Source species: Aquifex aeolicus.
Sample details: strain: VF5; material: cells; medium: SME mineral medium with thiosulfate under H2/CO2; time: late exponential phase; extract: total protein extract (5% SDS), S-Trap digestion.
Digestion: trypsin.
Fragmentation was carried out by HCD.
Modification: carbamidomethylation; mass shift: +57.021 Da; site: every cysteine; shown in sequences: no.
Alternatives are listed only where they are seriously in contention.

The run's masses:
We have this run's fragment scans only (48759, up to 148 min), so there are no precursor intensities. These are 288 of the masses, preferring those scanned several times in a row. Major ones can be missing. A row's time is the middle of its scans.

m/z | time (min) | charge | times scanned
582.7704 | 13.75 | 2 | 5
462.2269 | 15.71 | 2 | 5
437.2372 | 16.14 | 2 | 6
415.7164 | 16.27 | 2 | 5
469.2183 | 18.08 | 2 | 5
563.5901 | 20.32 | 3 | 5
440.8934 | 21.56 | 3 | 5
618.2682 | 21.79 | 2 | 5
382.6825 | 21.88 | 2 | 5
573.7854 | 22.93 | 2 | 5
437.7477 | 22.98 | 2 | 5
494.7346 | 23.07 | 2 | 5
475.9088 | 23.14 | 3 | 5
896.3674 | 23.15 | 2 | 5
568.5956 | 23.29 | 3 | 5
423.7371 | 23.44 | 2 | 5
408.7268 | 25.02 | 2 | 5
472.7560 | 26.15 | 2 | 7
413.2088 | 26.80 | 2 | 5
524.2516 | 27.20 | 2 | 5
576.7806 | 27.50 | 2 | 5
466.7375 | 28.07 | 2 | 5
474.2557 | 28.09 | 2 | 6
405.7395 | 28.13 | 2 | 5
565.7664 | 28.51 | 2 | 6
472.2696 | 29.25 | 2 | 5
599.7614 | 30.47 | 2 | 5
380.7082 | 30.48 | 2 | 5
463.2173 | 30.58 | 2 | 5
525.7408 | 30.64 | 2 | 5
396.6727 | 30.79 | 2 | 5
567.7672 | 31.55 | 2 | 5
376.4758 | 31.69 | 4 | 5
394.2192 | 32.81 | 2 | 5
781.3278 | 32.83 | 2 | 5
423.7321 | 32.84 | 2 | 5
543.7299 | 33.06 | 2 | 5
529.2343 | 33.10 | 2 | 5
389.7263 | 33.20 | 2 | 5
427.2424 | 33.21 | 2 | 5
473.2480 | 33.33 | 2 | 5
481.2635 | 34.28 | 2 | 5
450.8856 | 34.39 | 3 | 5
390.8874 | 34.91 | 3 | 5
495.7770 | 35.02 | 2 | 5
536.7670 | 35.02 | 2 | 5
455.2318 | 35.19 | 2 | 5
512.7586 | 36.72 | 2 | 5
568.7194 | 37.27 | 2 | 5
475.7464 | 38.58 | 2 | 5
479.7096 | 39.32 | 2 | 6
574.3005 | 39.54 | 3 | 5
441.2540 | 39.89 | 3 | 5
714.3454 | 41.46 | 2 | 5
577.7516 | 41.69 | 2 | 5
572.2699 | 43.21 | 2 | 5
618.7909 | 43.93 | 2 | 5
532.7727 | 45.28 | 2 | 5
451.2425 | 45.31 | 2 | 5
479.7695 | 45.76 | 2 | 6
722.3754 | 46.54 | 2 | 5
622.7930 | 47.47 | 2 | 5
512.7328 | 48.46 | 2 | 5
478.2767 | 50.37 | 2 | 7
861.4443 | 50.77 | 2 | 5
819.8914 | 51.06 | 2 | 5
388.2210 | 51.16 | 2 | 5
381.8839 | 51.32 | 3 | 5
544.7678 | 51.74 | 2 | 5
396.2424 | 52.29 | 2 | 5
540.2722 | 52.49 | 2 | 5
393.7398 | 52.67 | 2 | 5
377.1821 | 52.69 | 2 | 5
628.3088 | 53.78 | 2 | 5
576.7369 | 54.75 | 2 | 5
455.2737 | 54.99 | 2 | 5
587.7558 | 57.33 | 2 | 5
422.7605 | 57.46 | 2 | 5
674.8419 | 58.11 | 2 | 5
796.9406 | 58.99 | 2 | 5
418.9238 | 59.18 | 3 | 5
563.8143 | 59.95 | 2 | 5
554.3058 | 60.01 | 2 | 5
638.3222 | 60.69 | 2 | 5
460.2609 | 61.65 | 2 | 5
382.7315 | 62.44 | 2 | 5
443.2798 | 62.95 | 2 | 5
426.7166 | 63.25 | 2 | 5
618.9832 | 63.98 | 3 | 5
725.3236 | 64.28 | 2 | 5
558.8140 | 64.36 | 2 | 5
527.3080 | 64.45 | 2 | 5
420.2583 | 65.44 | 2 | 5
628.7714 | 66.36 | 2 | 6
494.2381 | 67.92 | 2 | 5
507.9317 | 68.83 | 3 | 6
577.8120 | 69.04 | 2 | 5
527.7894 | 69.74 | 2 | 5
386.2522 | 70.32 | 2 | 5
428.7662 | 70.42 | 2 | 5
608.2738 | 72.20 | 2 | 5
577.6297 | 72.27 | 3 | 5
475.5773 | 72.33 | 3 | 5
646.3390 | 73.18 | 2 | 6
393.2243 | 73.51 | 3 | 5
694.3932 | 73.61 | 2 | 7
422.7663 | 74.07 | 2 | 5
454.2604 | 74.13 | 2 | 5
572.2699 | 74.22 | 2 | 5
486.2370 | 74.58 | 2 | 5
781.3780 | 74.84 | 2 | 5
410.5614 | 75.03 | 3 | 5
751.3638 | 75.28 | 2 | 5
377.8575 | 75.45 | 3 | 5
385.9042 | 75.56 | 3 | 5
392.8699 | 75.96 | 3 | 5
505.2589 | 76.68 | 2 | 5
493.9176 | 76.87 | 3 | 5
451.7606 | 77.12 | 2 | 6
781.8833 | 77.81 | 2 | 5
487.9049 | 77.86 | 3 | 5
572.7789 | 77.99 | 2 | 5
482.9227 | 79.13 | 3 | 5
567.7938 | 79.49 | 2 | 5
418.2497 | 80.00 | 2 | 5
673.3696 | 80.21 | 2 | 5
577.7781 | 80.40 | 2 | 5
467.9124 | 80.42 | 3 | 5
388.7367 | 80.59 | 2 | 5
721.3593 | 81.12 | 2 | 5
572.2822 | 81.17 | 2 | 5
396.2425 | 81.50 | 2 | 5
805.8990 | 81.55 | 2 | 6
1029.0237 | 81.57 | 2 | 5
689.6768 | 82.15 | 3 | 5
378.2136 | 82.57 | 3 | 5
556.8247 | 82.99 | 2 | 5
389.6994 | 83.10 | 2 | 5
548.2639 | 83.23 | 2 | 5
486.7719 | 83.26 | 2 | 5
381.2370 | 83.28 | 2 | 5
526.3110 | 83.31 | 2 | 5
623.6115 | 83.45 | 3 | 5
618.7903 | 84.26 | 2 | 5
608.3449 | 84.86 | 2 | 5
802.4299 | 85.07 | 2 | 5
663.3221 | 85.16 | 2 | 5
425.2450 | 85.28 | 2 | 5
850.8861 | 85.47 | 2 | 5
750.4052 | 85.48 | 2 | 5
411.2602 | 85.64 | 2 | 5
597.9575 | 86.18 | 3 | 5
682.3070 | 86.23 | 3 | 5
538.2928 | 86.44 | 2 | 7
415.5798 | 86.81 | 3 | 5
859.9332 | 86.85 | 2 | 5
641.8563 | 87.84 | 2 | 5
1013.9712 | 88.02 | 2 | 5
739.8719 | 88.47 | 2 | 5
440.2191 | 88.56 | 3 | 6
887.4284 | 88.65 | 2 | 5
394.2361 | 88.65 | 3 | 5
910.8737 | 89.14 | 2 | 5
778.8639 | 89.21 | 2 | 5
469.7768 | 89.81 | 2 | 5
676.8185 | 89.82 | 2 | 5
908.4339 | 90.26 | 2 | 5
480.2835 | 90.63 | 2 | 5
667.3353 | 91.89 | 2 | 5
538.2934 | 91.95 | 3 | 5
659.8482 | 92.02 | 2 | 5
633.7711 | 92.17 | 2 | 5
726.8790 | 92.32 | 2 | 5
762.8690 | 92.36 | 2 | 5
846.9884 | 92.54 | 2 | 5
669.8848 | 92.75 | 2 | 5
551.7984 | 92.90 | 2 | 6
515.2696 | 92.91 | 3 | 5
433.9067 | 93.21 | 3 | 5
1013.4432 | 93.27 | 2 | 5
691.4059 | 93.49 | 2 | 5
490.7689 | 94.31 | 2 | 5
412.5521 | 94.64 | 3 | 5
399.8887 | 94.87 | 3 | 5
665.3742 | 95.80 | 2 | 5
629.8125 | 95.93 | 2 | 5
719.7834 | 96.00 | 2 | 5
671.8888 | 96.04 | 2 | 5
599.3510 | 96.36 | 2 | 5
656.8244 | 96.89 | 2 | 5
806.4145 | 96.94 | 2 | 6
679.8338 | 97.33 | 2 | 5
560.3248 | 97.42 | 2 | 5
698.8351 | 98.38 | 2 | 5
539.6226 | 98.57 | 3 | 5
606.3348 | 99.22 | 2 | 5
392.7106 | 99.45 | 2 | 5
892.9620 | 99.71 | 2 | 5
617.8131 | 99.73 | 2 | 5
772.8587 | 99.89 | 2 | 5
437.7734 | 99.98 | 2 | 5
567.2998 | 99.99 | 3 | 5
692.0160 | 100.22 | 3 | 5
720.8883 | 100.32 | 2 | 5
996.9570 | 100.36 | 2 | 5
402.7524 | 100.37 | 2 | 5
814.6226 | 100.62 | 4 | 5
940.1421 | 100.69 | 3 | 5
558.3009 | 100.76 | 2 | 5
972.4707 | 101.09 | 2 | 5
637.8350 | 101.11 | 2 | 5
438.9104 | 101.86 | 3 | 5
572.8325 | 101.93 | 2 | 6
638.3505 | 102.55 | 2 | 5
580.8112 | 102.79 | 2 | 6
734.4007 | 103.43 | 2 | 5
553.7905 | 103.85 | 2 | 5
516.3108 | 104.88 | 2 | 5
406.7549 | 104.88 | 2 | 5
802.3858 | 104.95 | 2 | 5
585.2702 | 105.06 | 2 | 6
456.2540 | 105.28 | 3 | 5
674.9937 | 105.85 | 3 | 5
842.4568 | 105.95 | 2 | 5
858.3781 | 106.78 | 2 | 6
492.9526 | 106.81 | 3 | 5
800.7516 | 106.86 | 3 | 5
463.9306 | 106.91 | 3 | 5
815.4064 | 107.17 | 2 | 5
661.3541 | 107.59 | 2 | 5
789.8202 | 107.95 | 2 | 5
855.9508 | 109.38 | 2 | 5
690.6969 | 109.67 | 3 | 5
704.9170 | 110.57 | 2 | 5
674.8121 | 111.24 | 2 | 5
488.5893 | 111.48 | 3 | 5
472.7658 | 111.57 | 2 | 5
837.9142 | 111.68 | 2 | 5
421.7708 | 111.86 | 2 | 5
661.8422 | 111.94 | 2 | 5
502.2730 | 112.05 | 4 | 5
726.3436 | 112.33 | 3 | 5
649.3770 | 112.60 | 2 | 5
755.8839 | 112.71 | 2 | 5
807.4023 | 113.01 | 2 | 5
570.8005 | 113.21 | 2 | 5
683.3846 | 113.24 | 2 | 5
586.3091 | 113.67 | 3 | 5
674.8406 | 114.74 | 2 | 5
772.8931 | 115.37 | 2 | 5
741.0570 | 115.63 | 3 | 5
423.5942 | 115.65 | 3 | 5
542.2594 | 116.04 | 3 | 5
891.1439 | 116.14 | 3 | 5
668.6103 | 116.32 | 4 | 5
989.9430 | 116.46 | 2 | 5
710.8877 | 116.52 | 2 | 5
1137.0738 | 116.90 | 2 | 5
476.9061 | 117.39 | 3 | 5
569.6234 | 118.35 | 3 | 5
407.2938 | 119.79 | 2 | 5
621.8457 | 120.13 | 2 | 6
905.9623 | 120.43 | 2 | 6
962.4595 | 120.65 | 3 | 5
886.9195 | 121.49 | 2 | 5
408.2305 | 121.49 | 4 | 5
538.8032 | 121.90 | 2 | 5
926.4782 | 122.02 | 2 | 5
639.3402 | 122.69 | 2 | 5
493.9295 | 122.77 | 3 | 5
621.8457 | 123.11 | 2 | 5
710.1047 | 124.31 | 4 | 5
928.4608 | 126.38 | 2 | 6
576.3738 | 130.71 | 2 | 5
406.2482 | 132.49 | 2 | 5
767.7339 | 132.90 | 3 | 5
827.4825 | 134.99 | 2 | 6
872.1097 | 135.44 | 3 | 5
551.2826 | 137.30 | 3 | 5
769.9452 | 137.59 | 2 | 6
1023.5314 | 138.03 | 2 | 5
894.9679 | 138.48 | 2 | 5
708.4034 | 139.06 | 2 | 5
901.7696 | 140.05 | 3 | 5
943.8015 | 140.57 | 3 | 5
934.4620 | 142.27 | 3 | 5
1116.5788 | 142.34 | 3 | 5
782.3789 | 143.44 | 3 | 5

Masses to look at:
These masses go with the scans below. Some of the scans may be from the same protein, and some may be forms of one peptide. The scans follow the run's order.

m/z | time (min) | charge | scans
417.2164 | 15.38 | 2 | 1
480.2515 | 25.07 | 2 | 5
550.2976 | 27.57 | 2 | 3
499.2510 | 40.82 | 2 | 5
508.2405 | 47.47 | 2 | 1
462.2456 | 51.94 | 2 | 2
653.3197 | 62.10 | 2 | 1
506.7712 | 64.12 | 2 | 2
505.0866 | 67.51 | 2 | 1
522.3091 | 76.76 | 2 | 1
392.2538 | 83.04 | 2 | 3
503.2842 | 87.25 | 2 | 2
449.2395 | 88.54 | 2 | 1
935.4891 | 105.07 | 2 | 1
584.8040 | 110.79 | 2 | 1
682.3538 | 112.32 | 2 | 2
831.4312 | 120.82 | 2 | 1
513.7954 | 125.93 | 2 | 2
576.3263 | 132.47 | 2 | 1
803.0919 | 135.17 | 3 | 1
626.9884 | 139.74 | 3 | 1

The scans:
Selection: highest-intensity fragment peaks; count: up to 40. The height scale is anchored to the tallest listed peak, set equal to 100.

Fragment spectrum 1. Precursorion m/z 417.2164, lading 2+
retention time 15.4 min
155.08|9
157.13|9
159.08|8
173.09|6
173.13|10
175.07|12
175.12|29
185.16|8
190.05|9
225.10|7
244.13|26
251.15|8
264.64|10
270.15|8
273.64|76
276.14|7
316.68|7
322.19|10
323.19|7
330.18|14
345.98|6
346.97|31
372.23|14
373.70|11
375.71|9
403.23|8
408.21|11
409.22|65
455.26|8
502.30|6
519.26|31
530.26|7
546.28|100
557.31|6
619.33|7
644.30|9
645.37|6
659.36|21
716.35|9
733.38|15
Hits:
- SSIHSFR - firm
Explained peaks: 175.07 [b2], 175.12 [y1], 225.10 [HS internal], 251.15 [IH internal], 264.64 [y4-H2O(2+)], 270.15 [b3-H2O], 273.64 [y4(2+)], 322.19 [y2], 330.18 [y5(2+)], 373.70 [y6(2+)], 408.21 [parent-H2O(2+)], 409.22 [y3], 546.28 [y4], 659.36 [y5]

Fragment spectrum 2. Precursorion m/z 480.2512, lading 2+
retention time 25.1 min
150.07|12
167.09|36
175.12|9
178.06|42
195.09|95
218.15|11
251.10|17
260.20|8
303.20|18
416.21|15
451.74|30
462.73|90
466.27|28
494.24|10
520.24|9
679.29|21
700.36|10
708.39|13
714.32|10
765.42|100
Hits:
- GHGLEYGVK - firm
Explained peaks: 167.09 [a2], 195.09 [b2], 303.20 [y3], 451.74 [y8(2+)], 466.27 [y4], 494.24 [b5], 708.39 [y6], 714.32 [b7], 765.42 [y7]

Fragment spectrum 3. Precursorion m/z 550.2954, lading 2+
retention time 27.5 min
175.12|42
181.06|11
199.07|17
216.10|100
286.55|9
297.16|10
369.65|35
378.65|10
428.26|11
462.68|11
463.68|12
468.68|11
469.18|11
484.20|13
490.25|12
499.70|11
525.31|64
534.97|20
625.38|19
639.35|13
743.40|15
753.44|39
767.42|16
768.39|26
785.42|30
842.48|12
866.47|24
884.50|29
Hits: unknown

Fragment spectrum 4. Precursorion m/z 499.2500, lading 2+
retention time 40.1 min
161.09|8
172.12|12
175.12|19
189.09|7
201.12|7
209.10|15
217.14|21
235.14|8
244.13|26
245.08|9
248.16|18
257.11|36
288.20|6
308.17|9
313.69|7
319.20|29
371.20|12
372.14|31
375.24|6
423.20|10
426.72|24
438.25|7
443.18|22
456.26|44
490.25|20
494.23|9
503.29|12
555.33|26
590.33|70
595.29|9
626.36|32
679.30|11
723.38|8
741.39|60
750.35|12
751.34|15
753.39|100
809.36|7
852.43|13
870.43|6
Hits: no peptide assigned

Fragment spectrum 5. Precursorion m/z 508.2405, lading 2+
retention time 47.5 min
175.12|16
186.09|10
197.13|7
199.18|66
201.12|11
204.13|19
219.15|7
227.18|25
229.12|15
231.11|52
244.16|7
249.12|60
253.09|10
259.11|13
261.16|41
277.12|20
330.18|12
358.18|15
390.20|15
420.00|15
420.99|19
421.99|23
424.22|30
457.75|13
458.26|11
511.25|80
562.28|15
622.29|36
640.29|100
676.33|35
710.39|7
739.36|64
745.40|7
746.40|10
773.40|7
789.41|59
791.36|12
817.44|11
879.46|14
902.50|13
Hits:
- EFVESYGGK - firm
Explained peaks: 201.12 [VE-CO internal], 204.13 [y2], 229.12 [VE internal], 249.12 [a2], 259.11 [b2-H2O], 261.16 [y3], 277.12 [b2], 358.18 [b3-H2O], 424.22 [y4], 511.25 [y5], 622.29 [y6-H2O], 640.29 [y6], 739.36 [y7]

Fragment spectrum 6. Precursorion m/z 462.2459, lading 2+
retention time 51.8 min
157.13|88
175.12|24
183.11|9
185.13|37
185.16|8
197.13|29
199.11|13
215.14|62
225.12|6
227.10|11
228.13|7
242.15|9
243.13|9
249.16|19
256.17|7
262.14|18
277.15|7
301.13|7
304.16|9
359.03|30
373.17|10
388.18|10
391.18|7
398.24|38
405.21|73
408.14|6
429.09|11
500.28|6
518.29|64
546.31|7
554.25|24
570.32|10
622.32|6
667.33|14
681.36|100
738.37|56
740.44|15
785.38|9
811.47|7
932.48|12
Hits:
- EIYLTER - firm
Explained peaks: 175.12 [y1], 215.14 [a2], 225.12 [b2-H2O], 243.13 [b2], 249.16 [IY-CO internal], 277.15 [IY internal], 304.16 [y2], 388.18 [b3-H2O], 405.21 [y3], 500.28 [y4-H2O], 518.29 [y4], 681.36 [y5]
Probably co-isolated: AIALYEDK [z=2] - 185.13 [b2], 256.17 [b3], 262.14 [y2], 391.18 [y3], 554.25 [y4], 667.33 [y5], 738.37 [y6]

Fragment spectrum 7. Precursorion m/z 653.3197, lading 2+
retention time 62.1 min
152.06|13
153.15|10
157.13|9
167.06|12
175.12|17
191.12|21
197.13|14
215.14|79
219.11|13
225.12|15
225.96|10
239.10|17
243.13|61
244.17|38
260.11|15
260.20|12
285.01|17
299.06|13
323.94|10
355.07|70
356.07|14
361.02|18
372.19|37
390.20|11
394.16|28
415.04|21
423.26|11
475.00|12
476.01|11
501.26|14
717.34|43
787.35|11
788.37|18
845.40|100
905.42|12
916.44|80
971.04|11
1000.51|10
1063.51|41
Hits:
- ELFAGASEEQPK - firm
Explained peaks: 191.12 [FA-CO internal], 215.14 [a2], 219.11 [FA internal], 225.12 [b2-H2O], 243.13 [b2], 244.17 [y2], 372.19 [b3-H2O], 390.20 [b3], 501.26 [y4], 717.34 [y6], 845.40 [y8], 916.44 [y9], 1063.51 [y10]

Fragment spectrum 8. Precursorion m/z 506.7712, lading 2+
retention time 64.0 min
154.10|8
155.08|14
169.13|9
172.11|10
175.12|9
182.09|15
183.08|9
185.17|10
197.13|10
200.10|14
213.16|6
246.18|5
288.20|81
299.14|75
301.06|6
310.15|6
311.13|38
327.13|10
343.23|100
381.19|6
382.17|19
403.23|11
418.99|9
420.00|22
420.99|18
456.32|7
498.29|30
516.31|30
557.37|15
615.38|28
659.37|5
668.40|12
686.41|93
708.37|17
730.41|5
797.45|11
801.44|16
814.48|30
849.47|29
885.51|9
Hits:
- YYETIPVK - firm
Explained peaks: 169.13 [PV-CO internal], 197.13 [PV internal], 246.18 [y2], 299.14 [a2], 327.13 [b2], 343.23 [y3], 456.32 [y4], 557.37 [y5], 668.40 [y6-H2O], 686.41 [y6], 849.47 [y7]
Probably co-isolated: QAQAVLDLR [z=2] - 175.12 [y1], 200.10 [b2], 288.20 [y2], 403.23 [y3], 516.31 [y4], 615.38 [y5], 814.48 [y7], 885.51 [y8]

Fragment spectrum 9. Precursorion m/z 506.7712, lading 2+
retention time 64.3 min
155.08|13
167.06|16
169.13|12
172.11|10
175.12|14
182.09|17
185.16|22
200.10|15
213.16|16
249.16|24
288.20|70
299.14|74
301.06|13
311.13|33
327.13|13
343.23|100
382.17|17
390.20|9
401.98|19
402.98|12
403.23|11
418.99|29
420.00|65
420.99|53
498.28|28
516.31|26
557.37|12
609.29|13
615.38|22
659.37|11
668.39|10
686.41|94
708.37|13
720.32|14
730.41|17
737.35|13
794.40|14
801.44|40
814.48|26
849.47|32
Same precursor as scan 8 and at about the same time. Shared peaks include that scan's b2, y3, y5, y6 and y7.
Hits:
- YYETIPVK - firm
Explained peaks: 299.14 [a2], 327.13 [b2], 343.23 [y3], 557.37 [y5], 668.39 [y6-H2O], 686.41 [y6], 849.47 [y7]
Probably co-isolated: QAQAVLDLR [z=2] - 175.12 [y1], 200.10 [b2], 288.20 [y2], 403.23 [y3], 516.31 [y4], 615.38 [y5], 814.48 [y7]

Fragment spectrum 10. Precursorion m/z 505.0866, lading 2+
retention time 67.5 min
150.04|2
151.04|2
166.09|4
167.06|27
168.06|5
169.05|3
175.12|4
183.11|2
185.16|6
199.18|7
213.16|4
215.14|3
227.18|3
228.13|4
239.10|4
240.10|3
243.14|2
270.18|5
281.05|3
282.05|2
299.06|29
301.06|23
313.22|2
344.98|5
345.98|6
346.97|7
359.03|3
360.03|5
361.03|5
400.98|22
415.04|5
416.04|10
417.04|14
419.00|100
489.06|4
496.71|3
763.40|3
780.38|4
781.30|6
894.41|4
Hits: unassigned

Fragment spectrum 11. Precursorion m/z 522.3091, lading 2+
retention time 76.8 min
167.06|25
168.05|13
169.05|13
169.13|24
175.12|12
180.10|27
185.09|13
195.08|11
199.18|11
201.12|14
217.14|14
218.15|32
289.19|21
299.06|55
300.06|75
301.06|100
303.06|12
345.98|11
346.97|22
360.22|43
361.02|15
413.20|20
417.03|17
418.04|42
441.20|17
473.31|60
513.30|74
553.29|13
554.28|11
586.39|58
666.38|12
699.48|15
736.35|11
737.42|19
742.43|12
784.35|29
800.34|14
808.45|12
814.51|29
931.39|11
Hits:
- QTDLLLAAAK - firm
Explained peaks: 201.12 [y2-NH3], 218.15 [y2], 289.19 [y3], 360.22 [y4], 441.20 [b4-NH3], 473.31 [y5], 513.30 [parent-H2O(2+)], 553.29 [b5-H2O], 554.28 [b5-NH3], 586.39 [y6], 666.38 [b6-H2O], 699.48 [y7], 737.42 [b7-H2O], 808.45 [b8-H2O], 814.51 [y8]

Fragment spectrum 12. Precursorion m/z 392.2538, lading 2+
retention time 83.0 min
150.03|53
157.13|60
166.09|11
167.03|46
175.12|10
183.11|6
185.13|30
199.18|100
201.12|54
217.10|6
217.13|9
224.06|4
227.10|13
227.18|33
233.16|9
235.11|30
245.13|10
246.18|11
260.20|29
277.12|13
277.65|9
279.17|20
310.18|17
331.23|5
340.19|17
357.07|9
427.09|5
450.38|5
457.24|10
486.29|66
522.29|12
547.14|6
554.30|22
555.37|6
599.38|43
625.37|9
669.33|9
Hits: no peptide assigned

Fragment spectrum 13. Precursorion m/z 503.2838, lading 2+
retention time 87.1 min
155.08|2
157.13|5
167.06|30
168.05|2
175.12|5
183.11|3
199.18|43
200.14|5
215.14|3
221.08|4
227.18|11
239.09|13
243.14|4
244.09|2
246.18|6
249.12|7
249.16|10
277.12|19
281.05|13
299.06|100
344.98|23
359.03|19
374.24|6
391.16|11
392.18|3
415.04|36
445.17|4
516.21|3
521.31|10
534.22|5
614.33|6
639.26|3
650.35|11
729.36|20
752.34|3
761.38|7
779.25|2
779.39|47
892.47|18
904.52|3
Hits:
- LLEEFGAVK - firm
Explained peaks: 199.18 [a2], 227.18 [b2], 246.18 [y2], 374.24 [y4], 521.31 [y5], 650.35 [y6], 761.38 [y7-H2O], 779.39 [y7], 892.47 [y8]

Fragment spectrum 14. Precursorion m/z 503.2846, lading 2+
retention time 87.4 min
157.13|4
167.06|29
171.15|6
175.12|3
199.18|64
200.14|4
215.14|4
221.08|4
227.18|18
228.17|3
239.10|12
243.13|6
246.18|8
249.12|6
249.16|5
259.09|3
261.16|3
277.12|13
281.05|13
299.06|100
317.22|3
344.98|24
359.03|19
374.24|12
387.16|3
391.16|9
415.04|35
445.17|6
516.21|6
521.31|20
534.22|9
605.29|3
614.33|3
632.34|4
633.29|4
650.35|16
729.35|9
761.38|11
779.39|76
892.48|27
The same precursor as scan 13 and at about the same time. Recurring here: that scan's b2, y2, y4, y5, y6, y7 and y8.
Hits:
- LLEEFGAVK - firm
Explained peaks: 199.18 [a2], 215.14 [LE-CO internal], 227.18 [b2], 228.17 [y2-H2O], 243.13 [LE internal], 246.18 [y2], 249.12 [EF-CO internal], 259.09 [EE internal], 261.16 [y5(2+)], 277.12 [EF internal], 317.22 [y3], 374.24 [y4], 521.31 [y5], 650.35 [y6], 761.38 [y7-H2O], 779.39 [y7], 892.48 [y8]

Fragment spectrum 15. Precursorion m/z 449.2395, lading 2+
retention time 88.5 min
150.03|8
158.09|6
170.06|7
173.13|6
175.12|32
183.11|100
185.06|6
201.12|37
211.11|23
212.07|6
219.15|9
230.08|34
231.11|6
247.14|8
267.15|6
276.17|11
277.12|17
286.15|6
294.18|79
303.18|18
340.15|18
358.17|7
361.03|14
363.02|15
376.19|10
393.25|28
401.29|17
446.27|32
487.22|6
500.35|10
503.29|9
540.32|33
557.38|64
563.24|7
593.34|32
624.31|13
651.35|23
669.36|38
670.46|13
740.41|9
Hits:
- EVEFVFK - firm
Explained peaks: 201.12 [a2], 211.11 [b2-H2O], 276.17 [y2-H2O], 294.18 [y2], 340.15 [b3-H2O], 358.17 [VEF-H2O internal], 376.19 [VEF internal], 393.25 [y3], 487.22 [b4-H2O], 540.32 [y4], 651.35 [y5-H2O], 669.36 [y5]

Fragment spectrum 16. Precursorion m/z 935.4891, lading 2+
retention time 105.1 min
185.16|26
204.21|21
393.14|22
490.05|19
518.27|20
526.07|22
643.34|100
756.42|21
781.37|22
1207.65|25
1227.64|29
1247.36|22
Hits:
- VIYDATHSVQLPGGLGDK - tentative
Explained peaks: 185.16 [a2], 643.34 [y7], 756.42 [y8], 1207.65 [y12], 1227.64 [b11]

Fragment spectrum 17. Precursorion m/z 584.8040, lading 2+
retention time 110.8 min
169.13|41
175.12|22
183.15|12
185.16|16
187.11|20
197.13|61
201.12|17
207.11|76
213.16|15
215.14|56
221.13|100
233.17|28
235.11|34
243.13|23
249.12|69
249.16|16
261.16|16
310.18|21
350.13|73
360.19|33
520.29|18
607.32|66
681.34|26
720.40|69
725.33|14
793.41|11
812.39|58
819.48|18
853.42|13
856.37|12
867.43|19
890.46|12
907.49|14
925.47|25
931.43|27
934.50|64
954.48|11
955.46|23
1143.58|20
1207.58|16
Hits:
- SFDVISPTFR - firm
Explained peaks: 175.12 [y1], 207.11 [a2], 235.11 [b2], 350.13 [b3], 520.29 [y4], 607.32 [y5], 720.40 [y6], 819.48 [y7], 934.50 [y8]

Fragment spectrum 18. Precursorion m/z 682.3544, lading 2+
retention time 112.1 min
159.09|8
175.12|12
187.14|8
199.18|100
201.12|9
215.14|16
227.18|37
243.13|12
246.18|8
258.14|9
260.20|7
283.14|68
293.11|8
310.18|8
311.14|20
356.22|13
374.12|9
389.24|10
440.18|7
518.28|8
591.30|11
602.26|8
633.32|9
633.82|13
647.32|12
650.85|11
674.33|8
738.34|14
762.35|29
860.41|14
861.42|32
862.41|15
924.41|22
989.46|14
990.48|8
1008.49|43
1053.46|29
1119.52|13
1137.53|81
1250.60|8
Hits:
- IIEFVDEEIEK - firm
Explained peaks: 199.18 [a2], 215.14 [IE-CO internal], 227.18 [b2], 243.13 [IE internal], 258.14 [y2-H2O], 356.22 [b3], 374.12 [DEE internal], 389.24 [y3], 518.28 [y4], 647.32 [y5], 762.35 [y6], 861.42 [y7], 990.48 [y8-H2O], 1008.49 [y8], 1119.52 [y9-H2O], 1137.53 [y9], 1250.60 [y10]
Probably co-isolated: FYEWM[+15.9949]TDEVK [z=2] - 246.18 [y2], 311.14 [b2], 440.18 [b3], 591.30 [y5], 738.34 [y6], 924.41 [y7], 1053.46 [y8]

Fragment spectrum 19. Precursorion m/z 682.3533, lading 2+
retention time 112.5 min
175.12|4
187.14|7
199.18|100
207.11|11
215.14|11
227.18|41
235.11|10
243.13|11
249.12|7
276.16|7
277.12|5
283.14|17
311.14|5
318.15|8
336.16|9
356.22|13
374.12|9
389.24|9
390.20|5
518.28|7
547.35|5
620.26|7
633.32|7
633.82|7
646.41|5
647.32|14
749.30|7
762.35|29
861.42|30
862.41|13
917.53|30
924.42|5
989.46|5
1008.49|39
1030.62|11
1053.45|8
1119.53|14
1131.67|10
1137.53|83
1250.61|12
Same precursor as scan 18 and at about the same time. Shared peaks include scan 18's y3, y4, y5, y6, y7, y8, y9 and y10.
Hits:
- IIEFVDEEIEK - firm
Explained peaks: 199.18 [a2], 215.14 [IE-CO internal], 227.18 [b2], 243.13 [IE internal], 249.12 [EF-CO internal], 276.16 [y2], 277.12 [EF internal], 356.22 [b3], 374.12 [DEE internal], 389.24 [y3], 390.20 [IEF internal], 518.28 [y4], 647.32 [y5], 762.35 [y6], 861.42 [y7], 1008.49 [y8], 1119.53 [y9-H2O], 1137.53 [y9], 1250.61 [y10]

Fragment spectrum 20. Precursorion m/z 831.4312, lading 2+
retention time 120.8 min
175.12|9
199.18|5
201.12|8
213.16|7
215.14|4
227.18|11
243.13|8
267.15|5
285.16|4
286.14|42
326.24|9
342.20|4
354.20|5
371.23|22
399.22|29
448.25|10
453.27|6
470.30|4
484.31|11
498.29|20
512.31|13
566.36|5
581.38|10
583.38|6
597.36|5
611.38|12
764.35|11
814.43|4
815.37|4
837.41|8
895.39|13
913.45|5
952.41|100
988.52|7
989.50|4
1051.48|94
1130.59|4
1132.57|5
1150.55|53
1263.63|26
Hits:
- LGDILVVGMNSDSSVR - firm
Explained peaks: 175.12 [y1], 199.18 [IL-CO internal], 213.16 [LV internal], 227.18 [IL internal], 286.14 [b3], 326.24 [ILV internal], 342.20 [DIL internal], 371.23 [a4], 399.22 [b4], 448.25 [y4], 484.31 [a5], 512.31 [b5], 583.38 [a6], 611.38 [b6], 764.35 [y7], 895.39 [y8], 952.41 [y9], 1051.48 [y10], 1150.55 [y11], 1263.63 [y12]

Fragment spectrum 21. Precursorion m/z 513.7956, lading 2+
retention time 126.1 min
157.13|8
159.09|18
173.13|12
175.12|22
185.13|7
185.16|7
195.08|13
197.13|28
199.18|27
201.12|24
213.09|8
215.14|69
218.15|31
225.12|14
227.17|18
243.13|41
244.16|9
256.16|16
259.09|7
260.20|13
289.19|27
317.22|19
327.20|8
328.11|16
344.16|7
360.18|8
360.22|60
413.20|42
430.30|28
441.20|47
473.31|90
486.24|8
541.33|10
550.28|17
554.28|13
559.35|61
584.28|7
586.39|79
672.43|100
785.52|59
Against scan 11, the neutral mass is about 17.03 Da lighter. The peaks in common include that scan's y2, y3, y4, y5 and y6.
Hits:
- [-17.0265]-QTDLLLAAAK - firm
Explained peaks: 195.08 [b2-H2O], 201.12 [y2-NH3], 213.09 [b2], 218.15 [y2], 256.16 [LAA internal], 289.19 [y3], 327.20 [LAAA internal], 328.11 [b3], 360.22 [y4], 441.20 [b4], 473.31 [y5], 554.28 [b5], 586.39 [y6]
Probably co-isolated: ELIIELGLK [z=2] - 243.13 [b2], 260.20 [y2], 317.22 [y3], 430.30 [y4], 559.35 [y5], 672.43 [y6], 785.52 [y7]

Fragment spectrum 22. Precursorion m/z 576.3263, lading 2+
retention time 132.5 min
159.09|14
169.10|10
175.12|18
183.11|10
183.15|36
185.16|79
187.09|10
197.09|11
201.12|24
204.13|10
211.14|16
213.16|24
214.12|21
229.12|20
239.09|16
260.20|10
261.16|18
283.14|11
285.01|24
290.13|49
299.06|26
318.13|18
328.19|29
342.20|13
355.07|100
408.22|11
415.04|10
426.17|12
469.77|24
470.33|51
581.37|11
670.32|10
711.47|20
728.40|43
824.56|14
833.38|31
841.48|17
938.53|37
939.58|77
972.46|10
Hits:
- VNPITYFLGK - good
Explained peaks: 197.09 [b2-NH3], 204.13 [y2], 214.12 [b2], 469.77 [y8(2+)], 728.40 [y6], 841.48 [y7], 938.53 [y8]

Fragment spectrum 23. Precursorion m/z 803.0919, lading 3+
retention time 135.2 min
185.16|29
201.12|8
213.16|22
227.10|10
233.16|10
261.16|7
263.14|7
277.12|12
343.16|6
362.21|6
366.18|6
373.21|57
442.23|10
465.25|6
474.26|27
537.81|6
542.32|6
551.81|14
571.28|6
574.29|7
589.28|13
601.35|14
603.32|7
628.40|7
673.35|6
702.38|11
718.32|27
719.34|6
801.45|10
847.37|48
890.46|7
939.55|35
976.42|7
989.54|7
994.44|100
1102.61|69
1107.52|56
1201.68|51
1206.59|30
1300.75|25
Hits:
- VLSSLKPVDYVVIFEEDTPEK - firm
Explained peaks: 185.16 [a2], 201.12 [LS internal], 213.16 [b2], 227.10 [PE internal], 233.16 [IF-CO internal], 261.16 [IF internal], 263.14 [YV internal], 277.12 [FE internal], 362.21 [YVV internal], 373.21 [y3], 474.26 [y4], 551.81 [b10(2+)], 571.28 [y5-H2O], 589.28 [y5], 601.35 [b11(2+)], 628.40 [b6], 673.35 [PVDYVV internal], 718.32 [y6], 847.37 [y7], 939.55 [b9], 976.42 [y8-H2O], 994.44 [y8], 1102.61 [b10], 1107.52 [y9], 1201.68 [b11], 1206.59 [y10], 1300.75 [b12]

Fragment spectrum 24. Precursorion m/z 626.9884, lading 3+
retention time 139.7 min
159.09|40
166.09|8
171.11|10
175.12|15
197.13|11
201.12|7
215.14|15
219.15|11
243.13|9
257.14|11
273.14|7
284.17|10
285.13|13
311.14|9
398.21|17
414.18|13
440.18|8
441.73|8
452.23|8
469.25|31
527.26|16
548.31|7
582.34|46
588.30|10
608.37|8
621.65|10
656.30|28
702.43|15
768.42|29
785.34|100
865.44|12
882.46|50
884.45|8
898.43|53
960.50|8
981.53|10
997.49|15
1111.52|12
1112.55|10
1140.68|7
Hits:
- HFEIEELVNWIANHK - firm
Explained peaks: 159.09 [imm(W)], 215.14 [EI-CO internal], 243.13 [EI internal], 257.14 [a2], 284.17 [y2], 285.13 [b2], 398.21 [y3], 414.18 [b3], 441.73 [y7(2+)], 452.23 [y4-NH3], 469.25 [y4], 527.26 [b4], 582.34 [y5], 656.30 [b5], 768.42 [y6], 785.34 [b6], 865.44 [y7-NH3], 882.46 [y7], 898.43 [b7], 981.53 [y8], 997.49 [b8], 1111.52 [b9]

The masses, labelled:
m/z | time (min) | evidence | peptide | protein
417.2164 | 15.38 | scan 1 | SSIHSFR | kdsA
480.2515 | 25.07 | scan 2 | GHGLEYGVK | kdsA
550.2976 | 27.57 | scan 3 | unlabelled | -
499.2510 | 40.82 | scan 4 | unlabelled | -
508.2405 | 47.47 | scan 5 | EFVESYGGK | tagD1
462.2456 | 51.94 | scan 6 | EIYLTER | kdsA
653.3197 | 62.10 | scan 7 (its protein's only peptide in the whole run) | ELFAGASEEQPK | aq_211 (rests on one peptide)
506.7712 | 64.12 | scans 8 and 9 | YYETIPVK | kdsA
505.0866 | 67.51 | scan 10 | unlabelled | -
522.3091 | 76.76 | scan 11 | QTDLLLAAAK | kdsA
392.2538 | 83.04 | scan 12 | unlabelled | -
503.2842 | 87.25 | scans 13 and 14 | LLEEFGAVK | furR2
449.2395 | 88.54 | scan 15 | EVEFVFK | kdsA
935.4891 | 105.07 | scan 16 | VIYDATHSVQLPGGLGDK (uncertain) | kdsA, if the peptide is right
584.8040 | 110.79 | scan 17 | SFDVISPTFR | lpxB
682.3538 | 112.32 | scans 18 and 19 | IIEFVDEEIEK | furR2
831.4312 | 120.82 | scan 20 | LGDILVVGMNSDSSVR | tagD1
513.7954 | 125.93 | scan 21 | [-17.0265]-QTDLLLAAAK | kdsA
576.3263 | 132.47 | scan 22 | VNPITYFLGK | lpxB
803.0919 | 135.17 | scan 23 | VLSSLKPVDYVVIFEEDTPEK | tagD1
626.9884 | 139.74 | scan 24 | HFEIEELVNWIANHK | furR2

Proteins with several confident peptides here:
- Scans 1, 2, 6, 8, 9, 11, 15 and 21: 6 peptides of 2-dehydro-3-deoxyphosphooctonate aldolase (kdsA, O66496). These scans cover residues 35-41, 50-65, 107-116, 148-154 and 260-267 of its 267 residues. Scan 16 may belong here too.
- Scans 5, 20 and 23: 3 peptides of D-glycero-beta-D-manno-heptose 1-phosphate adenylyltransferase (tagD1, O66572). These scans cover residues 45-60, 78-98 and 123-131 of its 157 residues.
- Scans 13, 14, 18, 19 and 24: 3 peptides of Ferric uptake regulation protein (furR2, O67412). These scans cover residues 43-57, 72-80 and 111-121 of its 152 residues.
- Scans 17 and 22: 2 peptides of Lipid-A-disaccharide synthase (lpxB, O67420). These scans cover residues 210-219 and 274-283 of its 356 residues.